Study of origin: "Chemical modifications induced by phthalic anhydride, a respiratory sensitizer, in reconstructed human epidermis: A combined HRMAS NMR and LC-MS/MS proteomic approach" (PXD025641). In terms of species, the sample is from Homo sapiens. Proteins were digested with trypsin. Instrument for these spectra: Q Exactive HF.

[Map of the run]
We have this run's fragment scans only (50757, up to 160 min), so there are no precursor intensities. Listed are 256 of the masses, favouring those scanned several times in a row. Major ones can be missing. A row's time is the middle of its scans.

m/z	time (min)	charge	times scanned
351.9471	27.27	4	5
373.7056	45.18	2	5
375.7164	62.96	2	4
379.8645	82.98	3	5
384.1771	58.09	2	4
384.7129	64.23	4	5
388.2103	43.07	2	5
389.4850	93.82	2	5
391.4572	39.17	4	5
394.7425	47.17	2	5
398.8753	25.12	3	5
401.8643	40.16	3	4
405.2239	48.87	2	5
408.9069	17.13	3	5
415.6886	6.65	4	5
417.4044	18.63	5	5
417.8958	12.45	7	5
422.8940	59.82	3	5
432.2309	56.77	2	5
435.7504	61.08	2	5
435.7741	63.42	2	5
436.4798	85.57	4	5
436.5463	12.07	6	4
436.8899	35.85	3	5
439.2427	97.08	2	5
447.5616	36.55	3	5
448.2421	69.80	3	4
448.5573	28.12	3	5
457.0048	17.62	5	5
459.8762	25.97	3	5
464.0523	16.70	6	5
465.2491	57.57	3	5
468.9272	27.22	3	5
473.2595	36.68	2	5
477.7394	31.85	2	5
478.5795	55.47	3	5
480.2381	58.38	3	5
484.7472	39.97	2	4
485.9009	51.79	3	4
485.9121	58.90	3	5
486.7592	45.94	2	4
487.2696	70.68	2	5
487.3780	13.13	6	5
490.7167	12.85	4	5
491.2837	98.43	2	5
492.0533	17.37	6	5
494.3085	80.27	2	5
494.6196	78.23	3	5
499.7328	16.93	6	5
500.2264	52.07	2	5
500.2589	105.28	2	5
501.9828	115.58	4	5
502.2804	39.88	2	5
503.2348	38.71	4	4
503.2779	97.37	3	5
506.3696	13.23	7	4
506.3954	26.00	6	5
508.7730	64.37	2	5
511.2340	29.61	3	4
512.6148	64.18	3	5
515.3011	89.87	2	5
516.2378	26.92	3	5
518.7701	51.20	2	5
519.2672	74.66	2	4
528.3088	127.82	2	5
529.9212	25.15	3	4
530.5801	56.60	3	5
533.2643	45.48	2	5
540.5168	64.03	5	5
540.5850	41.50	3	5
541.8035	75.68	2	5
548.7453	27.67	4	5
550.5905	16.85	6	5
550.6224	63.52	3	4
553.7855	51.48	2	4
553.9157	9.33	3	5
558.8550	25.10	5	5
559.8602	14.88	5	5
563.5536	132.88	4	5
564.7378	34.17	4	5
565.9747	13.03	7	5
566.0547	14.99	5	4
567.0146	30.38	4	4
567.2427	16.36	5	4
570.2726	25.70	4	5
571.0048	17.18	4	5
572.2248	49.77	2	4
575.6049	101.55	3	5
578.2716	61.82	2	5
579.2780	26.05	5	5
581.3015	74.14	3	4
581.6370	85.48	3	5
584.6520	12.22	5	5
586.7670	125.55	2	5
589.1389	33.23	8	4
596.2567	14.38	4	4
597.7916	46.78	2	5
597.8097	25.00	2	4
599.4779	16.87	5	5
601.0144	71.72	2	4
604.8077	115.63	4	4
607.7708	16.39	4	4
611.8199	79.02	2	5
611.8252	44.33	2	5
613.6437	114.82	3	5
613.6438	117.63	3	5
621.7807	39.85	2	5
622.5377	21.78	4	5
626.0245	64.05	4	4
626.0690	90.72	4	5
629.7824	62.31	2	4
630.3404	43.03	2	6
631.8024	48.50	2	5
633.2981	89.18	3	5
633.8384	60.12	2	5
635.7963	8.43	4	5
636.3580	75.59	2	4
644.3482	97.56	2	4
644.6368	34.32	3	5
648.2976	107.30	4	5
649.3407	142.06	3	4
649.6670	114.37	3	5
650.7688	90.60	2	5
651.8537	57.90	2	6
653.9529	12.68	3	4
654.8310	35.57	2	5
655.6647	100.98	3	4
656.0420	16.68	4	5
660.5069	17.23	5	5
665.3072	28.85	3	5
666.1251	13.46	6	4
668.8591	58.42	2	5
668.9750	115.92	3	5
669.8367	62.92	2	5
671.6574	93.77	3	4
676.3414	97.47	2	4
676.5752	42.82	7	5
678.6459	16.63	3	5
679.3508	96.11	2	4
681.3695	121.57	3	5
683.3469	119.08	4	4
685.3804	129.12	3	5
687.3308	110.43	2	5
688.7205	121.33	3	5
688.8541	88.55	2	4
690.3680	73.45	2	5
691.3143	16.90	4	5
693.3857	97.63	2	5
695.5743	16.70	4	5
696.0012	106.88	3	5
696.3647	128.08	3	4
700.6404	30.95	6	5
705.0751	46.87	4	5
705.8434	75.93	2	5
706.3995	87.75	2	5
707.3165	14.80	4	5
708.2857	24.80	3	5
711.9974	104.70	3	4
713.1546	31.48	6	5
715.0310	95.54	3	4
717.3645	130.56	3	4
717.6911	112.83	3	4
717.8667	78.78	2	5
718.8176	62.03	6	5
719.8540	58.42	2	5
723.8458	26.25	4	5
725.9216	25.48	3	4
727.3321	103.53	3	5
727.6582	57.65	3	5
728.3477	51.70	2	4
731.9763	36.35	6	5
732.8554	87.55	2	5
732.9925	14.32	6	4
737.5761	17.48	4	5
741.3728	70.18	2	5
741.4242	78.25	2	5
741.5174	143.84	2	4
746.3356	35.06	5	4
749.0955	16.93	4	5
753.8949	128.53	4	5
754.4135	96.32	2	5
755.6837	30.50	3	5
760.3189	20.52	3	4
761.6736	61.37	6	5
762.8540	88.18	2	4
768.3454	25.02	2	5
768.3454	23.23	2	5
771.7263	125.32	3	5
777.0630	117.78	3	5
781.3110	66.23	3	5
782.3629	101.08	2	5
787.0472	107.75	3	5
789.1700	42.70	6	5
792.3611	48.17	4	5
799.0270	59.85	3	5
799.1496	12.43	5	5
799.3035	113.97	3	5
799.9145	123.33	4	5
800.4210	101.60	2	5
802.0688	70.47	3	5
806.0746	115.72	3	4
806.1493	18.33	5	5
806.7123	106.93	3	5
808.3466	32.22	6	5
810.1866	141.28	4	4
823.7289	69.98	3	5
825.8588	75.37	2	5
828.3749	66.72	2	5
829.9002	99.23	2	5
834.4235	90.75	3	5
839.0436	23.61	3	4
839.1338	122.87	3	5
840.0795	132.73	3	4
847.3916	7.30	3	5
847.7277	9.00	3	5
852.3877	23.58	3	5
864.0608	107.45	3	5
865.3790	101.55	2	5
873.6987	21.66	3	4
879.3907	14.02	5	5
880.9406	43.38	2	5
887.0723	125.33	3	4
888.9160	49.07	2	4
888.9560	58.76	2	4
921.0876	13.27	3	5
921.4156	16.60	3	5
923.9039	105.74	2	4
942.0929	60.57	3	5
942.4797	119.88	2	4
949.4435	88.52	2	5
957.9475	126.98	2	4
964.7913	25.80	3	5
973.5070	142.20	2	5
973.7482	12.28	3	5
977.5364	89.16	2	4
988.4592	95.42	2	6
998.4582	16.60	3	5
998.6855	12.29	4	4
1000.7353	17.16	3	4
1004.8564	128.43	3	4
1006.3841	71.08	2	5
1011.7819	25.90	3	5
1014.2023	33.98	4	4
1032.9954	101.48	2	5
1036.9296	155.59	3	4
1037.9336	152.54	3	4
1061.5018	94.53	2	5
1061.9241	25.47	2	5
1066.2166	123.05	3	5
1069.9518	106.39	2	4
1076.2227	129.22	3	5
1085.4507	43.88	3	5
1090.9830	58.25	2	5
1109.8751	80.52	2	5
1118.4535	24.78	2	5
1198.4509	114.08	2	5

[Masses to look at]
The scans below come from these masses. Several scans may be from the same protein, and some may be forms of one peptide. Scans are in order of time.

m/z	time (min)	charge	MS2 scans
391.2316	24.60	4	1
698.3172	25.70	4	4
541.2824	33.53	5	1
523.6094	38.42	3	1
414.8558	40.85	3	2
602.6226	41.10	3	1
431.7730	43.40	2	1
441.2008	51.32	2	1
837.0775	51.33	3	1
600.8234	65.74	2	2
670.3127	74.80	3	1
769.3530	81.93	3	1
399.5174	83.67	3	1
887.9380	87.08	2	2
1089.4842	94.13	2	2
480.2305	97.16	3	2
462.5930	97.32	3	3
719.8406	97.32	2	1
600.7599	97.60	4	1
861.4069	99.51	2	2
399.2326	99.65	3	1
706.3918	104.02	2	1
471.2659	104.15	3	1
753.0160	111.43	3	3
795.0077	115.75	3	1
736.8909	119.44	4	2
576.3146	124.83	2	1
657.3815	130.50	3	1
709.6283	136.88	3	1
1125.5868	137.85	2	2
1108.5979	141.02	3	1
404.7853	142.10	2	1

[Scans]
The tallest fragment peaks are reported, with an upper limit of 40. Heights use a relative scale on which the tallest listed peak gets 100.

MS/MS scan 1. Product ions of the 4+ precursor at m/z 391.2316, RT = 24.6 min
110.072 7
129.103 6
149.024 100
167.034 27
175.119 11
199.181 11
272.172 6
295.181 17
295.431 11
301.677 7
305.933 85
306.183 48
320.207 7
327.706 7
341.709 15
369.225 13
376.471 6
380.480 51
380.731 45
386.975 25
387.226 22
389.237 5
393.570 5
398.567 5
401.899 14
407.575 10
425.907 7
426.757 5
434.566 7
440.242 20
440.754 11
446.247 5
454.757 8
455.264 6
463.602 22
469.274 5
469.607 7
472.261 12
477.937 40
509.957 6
Possible identities:
1) IIDRRPER(+0.98)RPPR [possible, 55%]
2) IIDRRPERR(+0.98)PPR [unlikely, 30%]
Too few site-determining ions to place the modification firmly.
Protein: SERPINE1 mRNA-binding protein 1 (SERBP1, Q8NC51)
Explained peaks under the best match: y1 175.12; a2 199.18; y2 272.17; y9++++ 305.93; y9++++ isotope 306.18; b5++ 327.71; y5++ 341.71; y3 369.23; precursor-NH3++++ 386.98; precursor-NH3++++ isotope 387.23; b9+++ 398.57; y9+++ 407.58; b7++ 440.75; y7-NH3++ 446.25; y7++ 454.76

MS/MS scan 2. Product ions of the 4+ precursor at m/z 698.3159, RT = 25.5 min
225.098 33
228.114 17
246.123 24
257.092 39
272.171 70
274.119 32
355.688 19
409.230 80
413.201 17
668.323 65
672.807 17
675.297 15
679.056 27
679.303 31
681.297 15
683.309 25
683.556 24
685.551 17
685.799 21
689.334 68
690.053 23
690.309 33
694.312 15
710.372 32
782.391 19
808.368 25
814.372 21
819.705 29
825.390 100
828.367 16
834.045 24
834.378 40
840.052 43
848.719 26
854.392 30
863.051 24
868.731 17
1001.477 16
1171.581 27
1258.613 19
Possible identities: unassigned

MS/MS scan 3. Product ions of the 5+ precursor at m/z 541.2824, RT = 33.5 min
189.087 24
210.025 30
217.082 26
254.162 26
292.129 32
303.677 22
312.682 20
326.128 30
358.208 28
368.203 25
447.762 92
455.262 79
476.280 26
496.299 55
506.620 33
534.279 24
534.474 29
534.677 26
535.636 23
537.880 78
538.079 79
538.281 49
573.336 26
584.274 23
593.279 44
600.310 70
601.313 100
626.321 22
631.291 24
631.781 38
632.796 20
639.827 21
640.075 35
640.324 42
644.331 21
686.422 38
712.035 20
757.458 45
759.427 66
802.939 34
Possible identities:
1) RPNKQEESESPVERPLKENPPNK [probable, 90%]
Protein: SRSF protein kinase 1 (SRPK1, Q96SB4)
Explained peaks: b2 254.16; b5-H2O++ 303.68; b5++ 312.68; y3 358.21; b3 368.20; y4 455.26; b4 496.30; y13+++ 506.62; y14+++ 535.64; precursor-NH3^5 537.88; precursor-NH3^5 isotope 538.08; precursor-NH3^5 2nd isotope 538.28; b10-H2O++ 584.27; b10++ 593.28; b16+++ 626.32; b11-H2O++ 632.80; b18+++ 712.04; y13++ 759.43; y14++ 802.94

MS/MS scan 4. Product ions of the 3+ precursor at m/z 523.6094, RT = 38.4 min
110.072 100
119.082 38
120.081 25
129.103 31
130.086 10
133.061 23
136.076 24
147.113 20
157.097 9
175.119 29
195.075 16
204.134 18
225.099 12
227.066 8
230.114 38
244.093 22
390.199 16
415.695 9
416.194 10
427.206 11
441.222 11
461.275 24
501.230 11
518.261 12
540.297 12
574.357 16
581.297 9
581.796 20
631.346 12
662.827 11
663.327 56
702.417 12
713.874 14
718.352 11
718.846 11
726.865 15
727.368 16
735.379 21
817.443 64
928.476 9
Possible identities:
1) VGR(+0.98)RPDQQLQGEGK [likely, 65%]
2) VGRR(+0.98)PDQQLQGEGK [unlikely, 15%]
3) something unlisted [unlikely, 20%]
Too few site-determining ions to place the modification firmly.
Protein: SERPINE1 mRNA-binding protein 1 (SERBP1, Q8NC51)
Explained peaks under the best match: a2 129.10; y1-NH3 130.09; y1 147.11; b2 157.10; y2 204.13; internal GEG 244.09; y4 390.20; y5-NH3 501.23; y5 518.26; y6 631.35; y13-NH3++ 726.87; y13-NH3++ isotope 727.37; y13++ 735.38

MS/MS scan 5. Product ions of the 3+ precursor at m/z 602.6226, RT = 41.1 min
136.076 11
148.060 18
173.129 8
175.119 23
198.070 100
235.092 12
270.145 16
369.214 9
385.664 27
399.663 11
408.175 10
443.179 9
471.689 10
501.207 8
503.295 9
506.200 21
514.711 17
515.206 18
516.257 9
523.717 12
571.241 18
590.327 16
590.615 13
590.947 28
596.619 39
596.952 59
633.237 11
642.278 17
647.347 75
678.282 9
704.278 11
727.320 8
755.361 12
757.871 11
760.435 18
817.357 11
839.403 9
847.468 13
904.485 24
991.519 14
Possible identities:
1) QYDRDHSGSLGSSQLR [confident, 99%]
Protein: Calpain small subunit 2 (CAPNS2, Q96L46)
Explained peaks: immonium Y 136.08; y1 175.12; b6-NH3++ 399.66; b6++ 408.18; b7-NH3++ 443.18; b8-NH3++ 471.69; y4 503.30; b9-H2O++ 514.71; b9-NH3++ 515.21; b9++ 523.72; y5 590.33; precursor-H2O+++ 596.62; precursor-NH3+++ 596.95; y6 647.35; b5 678.28; y14++ 757.87; y7 760.44; y15++ 839.40; y8 847.47; y9 904.49; y10 991.52

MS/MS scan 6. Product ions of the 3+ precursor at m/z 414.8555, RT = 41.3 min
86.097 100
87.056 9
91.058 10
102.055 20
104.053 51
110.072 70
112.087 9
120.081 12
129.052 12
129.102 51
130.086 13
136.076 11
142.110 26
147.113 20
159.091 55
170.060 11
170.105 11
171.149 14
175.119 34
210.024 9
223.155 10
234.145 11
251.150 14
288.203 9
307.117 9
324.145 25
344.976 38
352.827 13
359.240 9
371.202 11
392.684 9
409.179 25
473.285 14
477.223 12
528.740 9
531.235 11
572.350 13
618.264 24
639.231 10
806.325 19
Possible identities:
1) WHLGMSC(+57.02)HSK [confident, 99%]
Protein: Steryl-sulfatase (STS, P08842)
Explained peaks: immonium L/I 86.10; immonium M 104.05; immonium H 110.07; y1-H2O 129.10; y1-NH3 130.09; y1 147.11; immonium W 159.09; internal HL-CO 223.16; y2 234.15; internal HL 251.15; b2 324.15; y9+++ 352.83; y3 371.20; precursor-NH3+++ 409.18; y9++ 528.74; y4 531.24; y5 618.26; y7 806.33

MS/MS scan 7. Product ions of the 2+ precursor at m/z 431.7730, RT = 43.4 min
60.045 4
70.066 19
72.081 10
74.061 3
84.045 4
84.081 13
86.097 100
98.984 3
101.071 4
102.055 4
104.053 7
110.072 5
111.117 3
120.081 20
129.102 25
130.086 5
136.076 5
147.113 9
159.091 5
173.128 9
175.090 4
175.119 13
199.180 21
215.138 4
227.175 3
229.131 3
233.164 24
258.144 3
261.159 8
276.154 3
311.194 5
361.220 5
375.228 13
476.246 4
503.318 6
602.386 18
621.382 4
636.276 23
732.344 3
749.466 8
Possible identities:
1) LFVKVEK [confident, 99%]
Protein: Cytoskeleton-associated protein 4 (CKAP4, Q07065)
Explained peaks: immonium V 72.08; immonium E-H2O 84.05; immonium K-NH3 84.08; immonium L/I 86.10; immonium E 102.06; immonium F 120.08; y1-H2O 129.10; y1-NH3 130.09; y1 147.11; a2 233.16; y2-H2O 258.14; b2 261.16; y2 276.15; y4 503.32; y5 602.39

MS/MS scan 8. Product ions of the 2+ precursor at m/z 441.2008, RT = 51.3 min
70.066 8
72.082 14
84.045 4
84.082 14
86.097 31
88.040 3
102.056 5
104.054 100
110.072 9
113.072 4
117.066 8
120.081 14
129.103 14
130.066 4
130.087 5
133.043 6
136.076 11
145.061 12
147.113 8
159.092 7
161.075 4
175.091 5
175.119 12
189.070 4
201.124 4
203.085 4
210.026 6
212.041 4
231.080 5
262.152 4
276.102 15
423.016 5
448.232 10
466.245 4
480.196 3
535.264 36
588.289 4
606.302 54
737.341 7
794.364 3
Possible identities:
1) SGMASWSR [confident, 99%]
Protein: Steryl-sulfatase (STS, P08842)
Explained peaks: immonium M 104.05; a2 117.07; b2 145.06; immonium W 159.09; internal GM-CO 161.08; internal MA-CO 175.09; y1 175.12; internal GM 189.07; internal MA 203.09; y2 262.15; b3 276.10; y3 448.23; y4 535.26; y5-H2O 588.29; y5 606.30; y6 737.34; y7 794.36

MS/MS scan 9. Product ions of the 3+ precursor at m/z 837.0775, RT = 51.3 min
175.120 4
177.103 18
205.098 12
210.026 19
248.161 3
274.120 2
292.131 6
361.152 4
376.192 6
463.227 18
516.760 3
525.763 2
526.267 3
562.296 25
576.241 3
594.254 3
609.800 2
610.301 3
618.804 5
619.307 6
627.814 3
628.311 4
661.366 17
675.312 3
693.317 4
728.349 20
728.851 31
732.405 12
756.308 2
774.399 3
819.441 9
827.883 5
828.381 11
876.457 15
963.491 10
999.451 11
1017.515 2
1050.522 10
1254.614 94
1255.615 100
Possible identities: unknown

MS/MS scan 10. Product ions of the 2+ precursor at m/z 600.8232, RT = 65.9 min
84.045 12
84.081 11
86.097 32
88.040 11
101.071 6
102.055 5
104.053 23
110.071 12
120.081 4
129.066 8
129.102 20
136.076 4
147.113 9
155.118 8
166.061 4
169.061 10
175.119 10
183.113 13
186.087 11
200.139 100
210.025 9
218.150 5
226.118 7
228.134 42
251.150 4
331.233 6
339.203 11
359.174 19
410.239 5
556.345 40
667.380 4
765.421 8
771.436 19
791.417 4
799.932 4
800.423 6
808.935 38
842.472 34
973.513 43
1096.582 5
Possible identities:
1) NLMASQPQLAK [confident, 99%]
Protein: Plakophilin-1 (PKP1, Q13835)
Explained peaks: immonium Q-NH3 84.05; immonium K-NH3 84.08; immonium L/I 86.10; immonium Q 101.07; immonium M 104.05; y1-H2O 129.10; y1 147.11; a2 200.14; y2 218.15; internal QP 226.12; b2 228.13; y3 331.23; internal PQL 339.20; b3 359.17; internal PQLA 410.24; y5 556.35; y6-NH3 667.38; y7 771.44; y8 842.47; y9 973.51

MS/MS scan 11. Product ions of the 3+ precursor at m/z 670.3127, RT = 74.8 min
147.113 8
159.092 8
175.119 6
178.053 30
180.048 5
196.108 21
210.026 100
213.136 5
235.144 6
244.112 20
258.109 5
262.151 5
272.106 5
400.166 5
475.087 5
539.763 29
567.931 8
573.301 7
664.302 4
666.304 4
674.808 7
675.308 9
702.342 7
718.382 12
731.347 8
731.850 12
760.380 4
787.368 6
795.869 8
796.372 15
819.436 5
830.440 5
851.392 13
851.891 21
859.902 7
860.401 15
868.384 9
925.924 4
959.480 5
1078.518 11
Possible identities:
1) RMQ(+0.98)EIEEMEKESGPGQK at M+2 [possible, 60%]
2) RMQEIEEMEKESGPGQK at M+3 [unlikely, 25%]
The extra dalton could be deamidation or an isotope peak.
Protein: SRSF protein kinase 1 (SRPK1, Q96SB4)
Explained peaks under the best match: y1 147.11; b3-NH3 400.17; y6 573.30; y12++ 674.81; y12++ isotope 675.31; y7 702.34; y13++ 731.35; y13++ isotope 731.85; y14++ 795.87; y14++ isotope 796.37; y8 830.44; y15-H2O++ 851.39; y15-H2O++ isotope 851.89; y15++ 860.40; y16++ 925.92; y9 959.48

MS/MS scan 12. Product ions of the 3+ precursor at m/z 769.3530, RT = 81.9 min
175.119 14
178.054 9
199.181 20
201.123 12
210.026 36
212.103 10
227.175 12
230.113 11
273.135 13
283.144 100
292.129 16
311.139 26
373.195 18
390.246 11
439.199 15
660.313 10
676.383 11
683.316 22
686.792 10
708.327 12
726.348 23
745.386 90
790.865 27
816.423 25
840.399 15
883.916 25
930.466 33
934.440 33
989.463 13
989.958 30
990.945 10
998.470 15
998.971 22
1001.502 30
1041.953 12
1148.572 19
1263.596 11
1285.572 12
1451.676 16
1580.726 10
Possible identities:
1) FYQTSVESTDFANAPEESRK [probable, 90%]
Protein: Serpin B4 (SERPINB4, P48594)
Explained peaks: internal QT-H2O 212.10; internal QT 230.11; a2 283.14; internal YQ 292.13; b2 311.14; y6++ 373.20; y3 390.25; b3 439.20; b6 726.35; y6 745.39; y14++ 790.87; y7 816.42; y15++ 840.40; y16++ 883.92; y8 930.47; y17++ 934.44; y18-H2O++ 989.46; y18-NH3++ 989.96; y18++ 998.47; y18++ isotope 998.97; y9 1001.50; y10 1148.57; y11 1263.60; y13 1451.68; y14 1580.73

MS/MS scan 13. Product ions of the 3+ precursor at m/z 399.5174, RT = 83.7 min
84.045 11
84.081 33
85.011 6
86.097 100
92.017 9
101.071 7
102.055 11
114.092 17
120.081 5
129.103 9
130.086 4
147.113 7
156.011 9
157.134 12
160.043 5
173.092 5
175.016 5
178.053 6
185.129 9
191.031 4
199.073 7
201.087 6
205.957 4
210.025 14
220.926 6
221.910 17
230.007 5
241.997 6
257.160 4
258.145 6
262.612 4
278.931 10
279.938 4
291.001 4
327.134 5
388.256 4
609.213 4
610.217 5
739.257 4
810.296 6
Possible identities:
1) LAELEEALQK with an iron(III) ion in place of three protons (+52.911 Da); the site is not settled [possible, 40%]
2) something unlisted [possible, 60%]
Protein: Keratin, type II cytoskeletal 5 (KRT5, P13647) (or a close relative), if the peptide is right
Explained peaks: immonium E-H2O 84.05; immonium K-NH3 84.08; immonium L/I 86.10; immonium Q 101.07; immonium E 102.06; y1-H2O 129.10; y1-NH3 130.09; y1 147.11; a2 157.13; b2 185.13; y2-H2O 257.16; y2-NH3 258.15; y3 388.26; b5 609.21

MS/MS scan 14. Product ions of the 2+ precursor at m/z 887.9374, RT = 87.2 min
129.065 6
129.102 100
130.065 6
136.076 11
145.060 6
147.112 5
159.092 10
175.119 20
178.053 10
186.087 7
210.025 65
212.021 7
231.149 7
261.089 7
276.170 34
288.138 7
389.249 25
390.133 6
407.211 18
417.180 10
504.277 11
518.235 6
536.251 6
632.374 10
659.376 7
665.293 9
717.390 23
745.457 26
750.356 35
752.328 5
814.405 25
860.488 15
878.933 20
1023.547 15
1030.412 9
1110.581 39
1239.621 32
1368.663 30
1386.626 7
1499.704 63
Possible identities:
1) FKMEESYDLKDTLR [confident, 99%]
Protein: Serpin B4 (SERPINB4, P48594)
Explained peaks: immonium Y 136.08; y1 175.12; internal ME 261.09; b2 276.17; y3 389.25; internal MEE 390.13; b3 407.21; y4 504.28; b4 536.25; y5 632.37; b5 665.29; y6 745.46; y12++ 750.36; b6 752.33; y13++ 814.41; y7 860.49; precursor-H2O++ 878.93; y8 1023.55; b8 1030.41; y9 1110.58; y10 1239.62; y11 1368.66; b11 1386.63; y12 1499.70

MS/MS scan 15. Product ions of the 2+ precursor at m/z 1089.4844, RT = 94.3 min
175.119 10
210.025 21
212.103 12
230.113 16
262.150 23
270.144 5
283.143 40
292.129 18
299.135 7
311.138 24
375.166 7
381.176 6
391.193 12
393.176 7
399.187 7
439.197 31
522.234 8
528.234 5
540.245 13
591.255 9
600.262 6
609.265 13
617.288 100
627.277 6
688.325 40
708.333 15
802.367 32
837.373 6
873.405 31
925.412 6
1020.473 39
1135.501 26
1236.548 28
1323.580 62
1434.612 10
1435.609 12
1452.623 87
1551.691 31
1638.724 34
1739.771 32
Compared with scan 12, the neutral mass is about 128.08 Da lighter. Recurring here: that scan's b2 and b3. Moved by the same mass: that scan's y6 to 617.29 (y5 here), y7 to 688.33 (y6 here), y8 to 802.37 (y7 here), y9 to 873.41 (y8 here), y10 to 1020.47 (y9 here).
Possible identities:
1) FYQTSVESTDFANAPEESR [confident, 99%]
Protein: Serpin B4 (SERPINB4, P48594)
Explained peaks: y1 175.12; internal QT-H2O 212.10; internal QT 230.11; y2 262.15; a2 283.14; internal YQ 292.13; b2 311.14; internal YQT-H2O 375.17; y3 391.19; internal YQT 393.18; b3 439.20; b4-H2O 522.23; b4 540.25; y5-NH3 600.26; b5-H2O 609.27; y5 617.29; b5 627.28; y6 688.33; b6-H2O 708.33; y7 802.37; b7-H2O 837.37; y8 873.41; y17-H2O++ 925.41; y9 1020.47; y10 1135.50; y11 1236.55; y12 1323.58; y13-H2O 1434.61; y13-H2O isotope 1435.61; y13 1452.62; y14 1551.69; y15 1638.72; y16 1739.77

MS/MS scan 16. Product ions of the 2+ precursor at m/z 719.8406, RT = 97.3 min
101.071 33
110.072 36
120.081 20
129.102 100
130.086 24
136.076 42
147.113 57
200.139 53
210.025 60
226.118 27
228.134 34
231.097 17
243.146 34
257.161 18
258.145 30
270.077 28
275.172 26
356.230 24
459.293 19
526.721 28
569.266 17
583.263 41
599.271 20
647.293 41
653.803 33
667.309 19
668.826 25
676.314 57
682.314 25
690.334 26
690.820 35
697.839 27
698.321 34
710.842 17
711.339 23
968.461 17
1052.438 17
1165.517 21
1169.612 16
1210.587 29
Possible identities:
1) NKLAELEEALQK plus an iron(III) ion in place of three protons (+52.911 Da), site not determined [possible, 40%]
2) something unlisted [possible, 60%]
Protein: Keratin, type II cytoskeletal 5 (KRT5, P13647) (or a close relative), if the peptide is right
Explained peaks: immonium Q 101.07; y1-H2O 129.10; y1-NH3 130.09; y1 147.11; b2-NH3 226.12; b2 243.15; y2-H2O 257.16; y2-NH3 258.15; y2 275.17; b3 356.23; y4 459.29; precursor-H2O++ 710.84; precursor-H2O++ isotope 711.34

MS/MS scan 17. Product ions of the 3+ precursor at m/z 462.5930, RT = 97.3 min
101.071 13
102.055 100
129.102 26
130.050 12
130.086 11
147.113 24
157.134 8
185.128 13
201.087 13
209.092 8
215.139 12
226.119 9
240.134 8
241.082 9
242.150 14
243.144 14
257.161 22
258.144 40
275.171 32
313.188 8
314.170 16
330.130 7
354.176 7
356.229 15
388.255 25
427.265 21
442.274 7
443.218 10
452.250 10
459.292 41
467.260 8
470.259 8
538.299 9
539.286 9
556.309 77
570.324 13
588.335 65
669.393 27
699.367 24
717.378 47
Possible identities:
1) NKLAELEEALQK [confident, 99%]
Protein: Keratin, type II cytoskeletal 5 (KRT5, P13647) (or a close relative)
Explained peaks: immonium Q 101.07; immonium E 102.06; y1-H2O 129.10; y1-NH3 130.09; y1 147.11; internal LA-CO 157.13; internal LA 185.13; internal AE 201.09; b2-NH3 226.12; internal LQ 242.15; b2 243.14; y2-H2O 257.16; y2-NH3 258.14; y2 275.17; internal ALQ 313.19; internal LAE 314.17; internal EEA 330.13; b3 356.23; y3 388.26; b4 427.27; y4 459.29; b5-H2O 538.30; b5-NH3 539.29; b5 556.31; y5-H2O 570.32; y5 588.34; b6 669.39; y6-H2O 699.37; y6 717.38

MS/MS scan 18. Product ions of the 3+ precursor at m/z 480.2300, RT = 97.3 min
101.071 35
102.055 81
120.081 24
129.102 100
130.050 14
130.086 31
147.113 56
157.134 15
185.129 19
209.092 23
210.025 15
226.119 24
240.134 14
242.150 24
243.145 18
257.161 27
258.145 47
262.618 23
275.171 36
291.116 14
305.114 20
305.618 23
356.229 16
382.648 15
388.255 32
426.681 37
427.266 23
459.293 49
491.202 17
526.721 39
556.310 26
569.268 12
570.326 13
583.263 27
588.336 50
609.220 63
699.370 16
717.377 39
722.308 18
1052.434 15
Against scan 17, this peptide measures about 52.91 Da heavier. Recurring here: scan 17's b3, b4, y1, y2, y3, y4, y5 and y6. Moved by the same mass: that scan's b5 to 609.22, b6 to 722.31.
Possible identities:
1) NKLAELEEALQK, carrying an iron(III) ion in place of three protons (+52.911 Da) at an undetermined site [probable, 90%]
Protein: Keratin, type II cytoskeletal 5 (KRT5, P13647) (or a close relative)
Explained peaks: immonium Q 101.07; immonium E 102.06; y1-H2O 129.10; y1-NH3 130.09; y1 147.11; internal LA-CO 157.13; internal LA 185.13; b2-NH3 226.12; internal LQ 242.15; b2 243.15; y2-H2O 257.16; y2-NH3 258.15; y2 275.17; b5++ 305.11; b3 356.23; y3 388.26; b4 427.27; y4 459.29; y5-H2O 570.33; y5 588.34; b5 609.22; y6-H2O 699.37; y6 717.38; b6 722.31

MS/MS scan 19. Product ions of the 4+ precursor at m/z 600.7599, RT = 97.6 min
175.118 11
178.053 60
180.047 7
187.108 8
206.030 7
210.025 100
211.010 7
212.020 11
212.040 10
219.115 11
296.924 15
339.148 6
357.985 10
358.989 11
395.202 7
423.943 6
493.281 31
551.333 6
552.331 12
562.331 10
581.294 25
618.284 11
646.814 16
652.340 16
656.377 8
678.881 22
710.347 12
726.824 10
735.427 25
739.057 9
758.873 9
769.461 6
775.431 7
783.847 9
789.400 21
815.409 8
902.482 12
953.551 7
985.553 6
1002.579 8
Possible identities:
1) C(+57.02)DDKSVENC(+57.02)MC(+57.02)VLHNLSYR [probable, 90%]
Protein: Plakophilin-1 (PKP1, Q13835)
Explained peaks: y1 175.12; y6++ 395.20; y9++ 581.29; y10++ 646.81; y5 652.34; y11++ 726.82; y12++ 783.85; y6 789.40; y7 902.48

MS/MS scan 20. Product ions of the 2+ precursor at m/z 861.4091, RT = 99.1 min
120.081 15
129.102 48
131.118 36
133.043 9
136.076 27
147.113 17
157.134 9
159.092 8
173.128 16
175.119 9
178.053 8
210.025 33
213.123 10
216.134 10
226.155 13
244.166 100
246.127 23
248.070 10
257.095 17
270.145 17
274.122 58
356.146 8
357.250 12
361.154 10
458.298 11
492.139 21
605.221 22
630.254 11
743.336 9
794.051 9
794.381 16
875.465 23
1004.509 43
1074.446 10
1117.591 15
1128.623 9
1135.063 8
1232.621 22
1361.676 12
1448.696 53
Possible identities:
1) IC(+57.02)SEDIEC(+57.02)SGLTIPK [confident, 99%]
Protein: Plakophilin-1 (PKP1, Q13835)
Explained peaks: y1-H2O 129.10; immonium C(cam) 133.04; y1 147.11; y2-H2O 226.16; y2 244.17; a2 246.13; internal C(+57.02)S 248.07; b2 274.12; y3 357.25; b3 361.15; y4 458.30; internal C(+57.02)SED 492.14; b5 605.22; y8 875.47; y9 1004.51; y10 1117.59; y11 1232.62; y13 1448.70

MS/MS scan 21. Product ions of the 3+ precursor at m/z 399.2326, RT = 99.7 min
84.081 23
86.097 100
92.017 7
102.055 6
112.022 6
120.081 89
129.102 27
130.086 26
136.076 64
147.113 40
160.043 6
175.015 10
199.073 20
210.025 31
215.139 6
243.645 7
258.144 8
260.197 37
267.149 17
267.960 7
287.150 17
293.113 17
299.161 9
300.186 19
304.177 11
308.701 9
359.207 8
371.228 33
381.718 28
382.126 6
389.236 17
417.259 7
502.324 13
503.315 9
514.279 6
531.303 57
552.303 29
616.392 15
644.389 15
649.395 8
Possible identities:
1) FRLNLYELK [confident, 99%]
Protein: Proteasome subunit beta type-3 (PSMB3, P49720)
Explained peaks: immonium K-NH3 84.08; immonium L/I 86.10; immonium E 102.06; immonium F 120.08; y1-H2O 129.10; y1-NH3 130.09; immonium Y 136.08; y1 147.11; y2 260.20; b2-NH3 287.15; internal YE 293.11; b2 304.18; y3-H2O 371.23; y3 389.24; b3 417.26; b4-NH3 514.28; b4 531.30; y4 552.30; a5 616.39; b5 644.39

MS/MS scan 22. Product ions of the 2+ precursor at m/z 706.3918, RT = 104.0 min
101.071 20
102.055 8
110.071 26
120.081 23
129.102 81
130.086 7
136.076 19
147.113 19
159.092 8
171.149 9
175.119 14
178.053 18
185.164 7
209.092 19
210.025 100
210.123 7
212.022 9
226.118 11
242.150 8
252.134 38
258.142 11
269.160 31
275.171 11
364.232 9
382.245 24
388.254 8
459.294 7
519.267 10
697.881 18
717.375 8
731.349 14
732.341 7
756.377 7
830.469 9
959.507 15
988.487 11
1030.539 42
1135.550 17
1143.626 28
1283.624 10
Relative to scan 17, the neutral mass is about 26.01 Da heavier. Recurring here: that scan's y1, y2, y3, y4 and y6. Moved by the same mass: scan 17's b2 to 269.16, b3 to 382.25.
Possible identities:
1) (+26.02)-NKLAELEEALQK [likely, 80%]
2) something unlisted [unlikely, 20%]
Protein: Keratin, type II cytoskeletal 5 (KRT5, P13647) (or a close relative), if the peptide is right
Explained peaks: immonium Q 101.07; immonium E 102.06; y1-H2O 129.10; y1-NH3 130.09; y1 147.11; b2-NH3 252.13; y2-NH3 258.14; b2 269.16; y2 275.17; b3-H2O 364.23; b3 382.25; y3 388.25; y4 459.29; precursor-NH3++ 697.88; y6 717.38; y7 830.47; y8 959.51; y9 1030.54; y10 1143.63

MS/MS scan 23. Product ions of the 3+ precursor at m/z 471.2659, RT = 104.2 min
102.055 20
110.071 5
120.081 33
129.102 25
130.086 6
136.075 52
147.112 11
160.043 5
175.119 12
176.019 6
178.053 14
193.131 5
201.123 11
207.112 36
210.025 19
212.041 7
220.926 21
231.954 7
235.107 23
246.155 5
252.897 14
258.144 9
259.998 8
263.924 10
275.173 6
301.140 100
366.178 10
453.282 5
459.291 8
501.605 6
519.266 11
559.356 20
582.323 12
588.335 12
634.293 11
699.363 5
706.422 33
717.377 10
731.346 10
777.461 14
Possible identities:
1) (+26.02)-NKLAELEEALQK [unlikely, 35%]
2) something unlisted [likely, 65%]
Protein: Keratin, type II cytoskeletal 5 (KRT5, P13647) (or a close relative), if the peptide is right
Explained peaks: immonium E 102.06; y1-H2O 129.10; y1-NH3 130.09; y1 147.11; y2-NH3 258.14; y2 275.17; b4 453.28; y4 459.29; b5 582.32; y5 588.34; y6-H2O 699.36; y6 717.38

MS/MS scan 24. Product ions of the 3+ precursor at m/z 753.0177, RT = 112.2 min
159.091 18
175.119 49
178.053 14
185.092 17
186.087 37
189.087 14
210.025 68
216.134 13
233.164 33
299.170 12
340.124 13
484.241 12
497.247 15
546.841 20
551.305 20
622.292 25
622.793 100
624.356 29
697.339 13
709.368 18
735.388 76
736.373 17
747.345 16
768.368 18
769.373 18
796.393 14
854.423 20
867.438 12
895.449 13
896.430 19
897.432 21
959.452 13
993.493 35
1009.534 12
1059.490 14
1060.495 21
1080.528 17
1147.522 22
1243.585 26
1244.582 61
Possible identities:
1) SDHEFLFHYC(+57.02)NAYLNAVR at M+1 [possible, 55%]
2) something unlisted [possible, 45%]
Protein: Steryl-sulfatase (STS, P08842), if the peptide is right
Explained peaks: y1 175.12; b3 340.12; y10++ 622.29; y10++ isotope 622.79; y9 1080.53; y10 1243.59; y10 isotope 1244.58

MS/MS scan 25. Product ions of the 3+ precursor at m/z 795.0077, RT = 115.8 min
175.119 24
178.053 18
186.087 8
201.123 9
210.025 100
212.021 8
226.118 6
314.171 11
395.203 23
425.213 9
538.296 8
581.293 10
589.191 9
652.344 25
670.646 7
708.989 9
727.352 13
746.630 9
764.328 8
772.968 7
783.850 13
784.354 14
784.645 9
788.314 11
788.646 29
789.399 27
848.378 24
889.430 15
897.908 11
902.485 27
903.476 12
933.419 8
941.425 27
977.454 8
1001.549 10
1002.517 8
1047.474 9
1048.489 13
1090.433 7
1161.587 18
Possible identities:
1) C(+39.99)DDKSVENC(+57.02)MC(+57.02)VLHNLSYR [unlikely, 35%]
2) something unlisted [likely, 65%]
Protein: Plakophilin-1 (PKP1, Q13835), if the peptide is right
Explained peaks: y1 175.12; internal LS 201.12; y6++ 395.20; y3 425.21; y4 538.30; y9++ 581.29; b5 589.19; y5 652.34; y16+++ 670.65; y17+++ 708.99; y12++ 783.85; y12++ isotope 784.35; y6 789.40; y13++ 848.38; y14++ 897.91; y7 902.49; y15++ 941.43; y8 1001.55; y9 1161.59

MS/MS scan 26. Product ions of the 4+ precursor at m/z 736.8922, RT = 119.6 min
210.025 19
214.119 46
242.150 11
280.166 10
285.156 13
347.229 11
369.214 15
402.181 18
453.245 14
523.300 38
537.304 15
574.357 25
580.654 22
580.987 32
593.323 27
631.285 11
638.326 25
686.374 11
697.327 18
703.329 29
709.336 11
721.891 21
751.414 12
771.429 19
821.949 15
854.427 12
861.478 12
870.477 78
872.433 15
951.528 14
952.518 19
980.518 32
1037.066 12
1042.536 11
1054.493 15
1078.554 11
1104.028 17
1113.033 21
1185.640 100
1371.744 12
Possible identities:
1) NVASVC(+57.02)LQIGYPTVASVPHSIIN(+0.98)GYKR [confident, 99%]
Protein: Large ribosomal subunit protein uL10 (RPLP0, P05388)
Explained peaks: b2 214.12; internal LQ 242.15; b3 285.16; internal PTVA 369.21; internal C(+57.02)LQ 402.18; b5-H2O 453.25; y4 523.30; y16+++ 580.65; y16+++ isotope 580.99; y10++ 593.32; b6 631.29; y5 638.33; y12++ 686.37; y13++ 721.89; y6 751.41; y14++ 771.43; y15++ 821.95; b8-H2O 854.43; y16-H2O++ 861.48; y16++ 870.48; b8 872.43; y8 951.53; y18++ 980.52; y19++ 1037.07; b10 1042.54; y10 1185.64; y12 1371.74

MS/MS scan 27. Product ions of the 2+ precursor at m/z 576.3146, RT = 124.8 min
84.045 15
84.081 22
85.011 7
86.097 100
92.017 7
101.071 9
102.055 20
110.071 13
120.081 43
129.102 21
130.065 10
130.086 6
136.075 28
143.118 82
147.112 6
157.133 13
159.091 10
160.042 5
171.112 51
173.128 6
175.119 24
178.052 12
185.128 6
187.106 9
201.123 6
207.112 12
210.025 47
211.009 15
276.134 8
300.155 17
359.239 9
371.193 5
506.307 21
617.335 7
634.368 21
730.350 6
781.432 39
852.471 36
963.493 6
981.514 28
Possible identities:
1) GLEAFQFALR [confident, 99%]
Protein: Protein mab-21-like 4 (MAB21L4, Q08AI8)
Explained peaks: immonium E-H2O 84.05; immonium L/I 86.10; immonium Q 101.07; immonium E 102.06; immonium F 120.08; a2 143.12; internal AL-CO 157.13; b2 171.11; y1 175.12; internal AL 185.13; internal FQ 276.13; b3 300.16; y3 359.24; b4 371.19; y4 506.31; y5-NH3 617.34; y5 634.37; y6 781.43; y7 852.47; y8 981.51

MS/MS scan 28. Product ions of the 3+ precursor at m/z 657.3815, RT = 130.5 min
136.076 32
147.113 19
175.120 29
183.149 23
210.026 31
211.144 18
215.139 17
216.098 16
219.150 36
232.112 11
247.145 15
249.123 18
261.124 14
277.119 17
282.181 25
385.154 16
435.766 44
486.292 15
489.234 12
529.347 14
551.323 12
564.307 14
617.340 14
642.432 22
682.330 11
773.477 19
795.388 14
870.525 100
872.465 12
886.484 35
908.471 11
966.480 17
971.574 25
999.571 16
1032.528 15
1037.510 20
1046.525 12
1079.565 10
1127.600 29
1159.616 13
Possible identities:
1) KLGMIAGGTGITPMLQLIR [probable, 90%]
Protein: NADH-cytochrome b5 reductase 1 (CYB5R1, Q9UHQ9)
Explained peaks: y1 175.12; internal IT 215.14; internal GGT 216.10; b3-NH3 282.18; y7++ 435.77; y8++ 486.29; y4 529.35; y5 642.43; y6 773.48; y7 870.53; b10 886.48; y8 971.57; b11 999.57

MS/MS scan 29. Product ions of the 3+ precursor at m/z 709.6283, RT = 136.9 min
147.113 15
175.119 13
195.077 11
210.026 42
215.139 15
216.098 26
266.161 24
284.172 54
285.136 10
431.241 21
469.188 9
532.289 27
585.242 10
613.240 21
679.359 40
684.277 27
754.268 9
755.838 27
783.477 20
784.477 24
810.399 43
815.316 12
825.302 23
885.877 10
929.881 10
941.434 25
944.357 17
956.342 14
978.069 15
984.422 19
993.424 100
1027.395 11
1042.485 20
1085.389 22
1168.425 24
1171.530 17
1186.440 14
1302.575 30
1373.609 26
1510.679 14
Possible identities:
1) (+27.99)-P(+15.99)SQMEHAMETMMFTFHK [possible, 55%]
2) (+27.99)-PSQM(+15.99)EHAMETMMFTFHK [unlikely, 30%]
3) something unlisted [unlikely, 15%]
Too few site-determining ions to place the modification firmly.
Protein: Protein S100-A10 (S100A10, P60903)
Explained peaks under the best match: y1 147.11; internal SQ 216.10; y2-H2O 266.16; y2 284.17; internal FH 285.14; y3 431.24; internal MEHA 469.19; y4 532.29; y5 679.36; y12++ 755.84; y6 810.40; y14++ 885.88; y7 941.43; y16-H2O++ 984.42; y16++ 993.42; y8 1042.49; y9 1171.53; b10 1186.44; y10 1302.58; y11 1373.61; y12 1510.68

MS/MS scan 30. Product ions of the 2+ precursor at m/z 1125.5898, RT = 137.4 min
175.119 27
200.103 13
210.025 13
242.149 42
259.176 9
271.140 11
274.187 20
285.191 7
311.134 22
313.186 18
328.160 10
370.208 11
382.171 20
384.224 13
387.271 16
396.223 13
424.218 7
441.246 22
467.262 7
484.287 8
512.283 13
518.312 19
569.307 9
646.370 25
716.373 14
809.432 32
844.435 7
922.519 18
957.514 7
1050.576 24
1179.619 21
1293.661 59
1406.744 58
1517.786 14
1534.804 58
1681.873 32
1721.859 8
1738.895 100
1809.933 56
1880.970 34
Possible identities:
1) GALQAAGFQLNEQLYQMIVR [confident, 99%]
Protein: Calpain small subunit 2 (CAPNS2, Q96L46)
Explained peaks: y1 175.12; internal QA 200.10; b3 242.15; internal QAA 271.14; y2 274.19; internal ALQ 313.19; internal QAAG 328.16; b4 370.21; internal ALQA 384.22; y3 387.27; b5-NH3 424.22; b5 441.25; a6 484.29; b6 512.28; y4 518.31; b7 569.31; y5 646.37; b8 716.37; y6 809.43; b9 844.44; y7 922.52; b10 957.51; y8 1050.58; y9 1179.62; y10 1293.66; y11 1406.74; y12-NH3 1517.79; y12 1534.80; y13 1681.87; y14-NH3 1721.86; y14 1738.90; y15 1809.93; y16 1880.97

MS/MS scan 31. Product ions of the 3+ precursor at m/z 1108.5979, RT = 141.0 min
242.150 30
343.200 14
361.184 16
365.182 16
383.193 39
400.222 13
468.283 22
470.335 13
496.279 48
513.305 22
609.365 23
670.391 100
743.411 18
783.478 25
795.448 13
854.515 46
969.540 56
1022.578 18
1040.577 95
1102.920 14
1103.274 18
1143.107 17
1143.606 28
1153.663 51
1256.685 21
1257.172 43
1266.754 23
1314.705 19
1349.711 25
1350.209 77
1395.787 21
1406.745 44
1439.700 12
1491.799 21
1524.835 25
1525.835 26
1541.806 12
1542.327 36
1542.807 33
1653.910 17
Possible identities:
1) QLTGLLWNLSSTDELKEELIADALPVLADR [confident, 99%]
Protein: Plakophilin-1 (PKP1, Q13835)
Explained peaks: b2 242.15; b3 343.20; y3 361.18; b4-NH3 383.19; b4 400.22; b5-NH3 496.28; b5 513.31; b6-NH3 609.37; y6 670.39; y7 783.48; b7-NH3 795.45; y8 854.52; y9 969.54; b9-NH3 1022.58; y10 1040.58; precursor-NH3+++ 1102.92; y21++ 1143.11; y21++ isotope 1143.61; y11 1153.66; y12 1266.75; b12 1314.71; y24++ 1349.71; y24++ isotope 1350.21; y13 1395.79; y14 1524.84; y14 isotope 1525.84

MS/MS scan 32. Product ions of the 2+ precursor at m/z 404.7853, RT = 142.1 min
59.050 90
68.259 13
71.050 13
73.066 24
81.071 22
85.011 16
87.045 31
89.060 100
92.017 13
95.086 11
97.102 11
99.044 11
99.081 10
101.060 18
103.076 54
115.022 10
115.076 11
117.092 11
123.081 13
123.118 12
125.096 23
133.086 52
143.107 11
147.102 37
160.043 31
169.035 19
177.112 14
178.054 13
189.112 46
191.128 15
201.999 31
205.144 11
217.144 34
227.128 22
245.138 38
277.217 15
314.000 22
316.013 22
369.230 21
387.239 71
Possible identities: unassigned

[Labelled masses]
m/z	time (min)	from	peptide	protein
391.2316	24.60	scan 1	IIDRRPER(+0.98)RPPR (site uncertain)	SERBP1
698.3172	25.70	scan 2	unknown	-
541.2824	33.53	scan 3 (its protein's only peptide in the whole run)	RPNKQEESESPVERPLKENPPNK	SRPK1 (rests on one peptide)
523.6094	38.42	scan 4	VGR(+0.98)RPDQQLQGEGK (site uncertain)	SERBP1
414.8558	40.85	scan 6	WHLGMSC(+57.02)HSK	STS
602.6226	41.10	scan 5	QYDRDHSGSLGSSQLR	CAPNS2
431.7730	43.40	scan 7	LFVKVEK	CKAP4
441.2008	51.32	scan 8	SGMASWSR	STS
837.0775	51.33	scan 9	unknown	-
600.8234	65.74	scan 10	NLMASQPQLAK	PKP1
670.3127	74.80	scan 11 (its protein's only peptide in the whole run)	RMQ(+0.98)EIEEMEKESGPGQK at M+2 (uncertain)	SRPK1 (rests on one peptide)
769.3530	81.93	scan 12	FYQTSVESTDFANAPEESRK	SERPINB4
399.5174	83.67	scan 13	LAELEEALQK + an iron(III) ion in place of three protons (+52.911 Da) (site open) (only a guess)	KRT5 (or a close relative), if the peptide is right
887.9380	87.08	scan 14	FKMEESYDLKDTLR	SERPINB4
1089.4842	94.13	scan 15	FYQTSVESTDFANAPEESR	SERPINB4
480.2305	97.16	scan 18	NKLAELEEALQK and an iron(III) ion in place of three protons (+52.911 Da), position not fixed by the fragments	KRT5 (or a close relative)
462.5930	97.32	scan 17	NKLAELEEALQK	KRT5 (or a close relative)
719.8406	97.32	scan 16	NKLAELEEALQK with an iron(III) ion in place of three protons (+52.911 Da) (unlocalised) (only a guess)	KRT5 (or a close relative), if the peptide is right
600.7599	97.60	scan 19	C(+57.02)DDKSVENC(+57.02)MC(+57.02)VLHNLSYR	PKP1
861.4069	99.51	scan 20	IC(+57.02)SEDIEC(+57.02)SGLTIPK	PKP1
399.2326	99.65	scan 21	FRLNLYELK	PSMB3
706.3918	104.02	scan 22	(+26.02)-NKLAELEEALQK (uncertain)	KRT5 (or a close relative), if the peptide is right
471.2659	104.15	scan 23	(+26.02)-NKLAELEEALQK (only a guess)	KRT5 (or a close relative), if the peptide is right
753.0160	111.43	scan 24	SDHEFLFHYC(+57.02)NAYLNAVR at M+1 (uncertain)	STS, if the peptide is right
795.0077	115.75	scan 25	C(+39.99)DDKSVENC(+57.02)MC(+57.02)VLHNLSYR (only a guess)	PKP1, if the peptide is right
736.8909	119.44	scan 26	NVASVC(+57.02)LQIGYPTVASVPHSIIN(+0.98)GYKR	RPLP0
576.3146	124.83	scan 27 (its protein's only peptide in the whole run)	GLEAFQFALR	MAB21L4 (rests on one peptide)
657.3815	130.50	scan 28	KLGMIAGGTGITPMLQLIR	CYB5R1
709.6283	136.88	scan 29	(+27.99)-P(+15.99)SQMEHAMETMMFTFHK (site uncertain)	S100A10
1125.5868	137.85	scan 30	GALQAAGFQLNEQLYQMIVR	CAPNS2
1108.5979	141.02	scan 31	QLTGLLWNLSSTDELKEELIADALPVLADR	PKP1
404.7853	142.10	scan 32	unknown	-

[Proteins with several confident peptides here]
- Scans 1 and 4: 2 peptides of SERPINE1 mRNA-binding protein 1 (SERBP1, Q8NC51). These scans cover residues 109-134 of its 408 residues.
- Scans 3 and 11: 2 peptides of SRSF protein kinase 1 (SRPK1, Q96SB4). These scans cover residues 285-324 of its 655 residues.
- Scans 5 and 30: 2 peptides of Calpain small subunit 2 (CAPNS2, Q96L46). These scans cover residues 160-195 of its 248 residues.
- Scans 6 and 8: 2 peptides of Steryl-sulfatase (STS, P08842). These scans cover residues 91-98 and 135-144 of its 583 residues. Scan 24 may belong here too.
- Scans 10, 19, 20 and 31: 4 peptides of Plakophilin-1 (PKP1, Q13835). These scans cover residues 235-249, 349-378, 467-485 and 667-677 of its 747 residues. Scan 25 may belong here too.
- Scans 12, 14 and 15: 3 peptides of Serpin B4 (SERPINB4, P48594). These scans cover residues 126-145 and 287-300 of its 390 residues.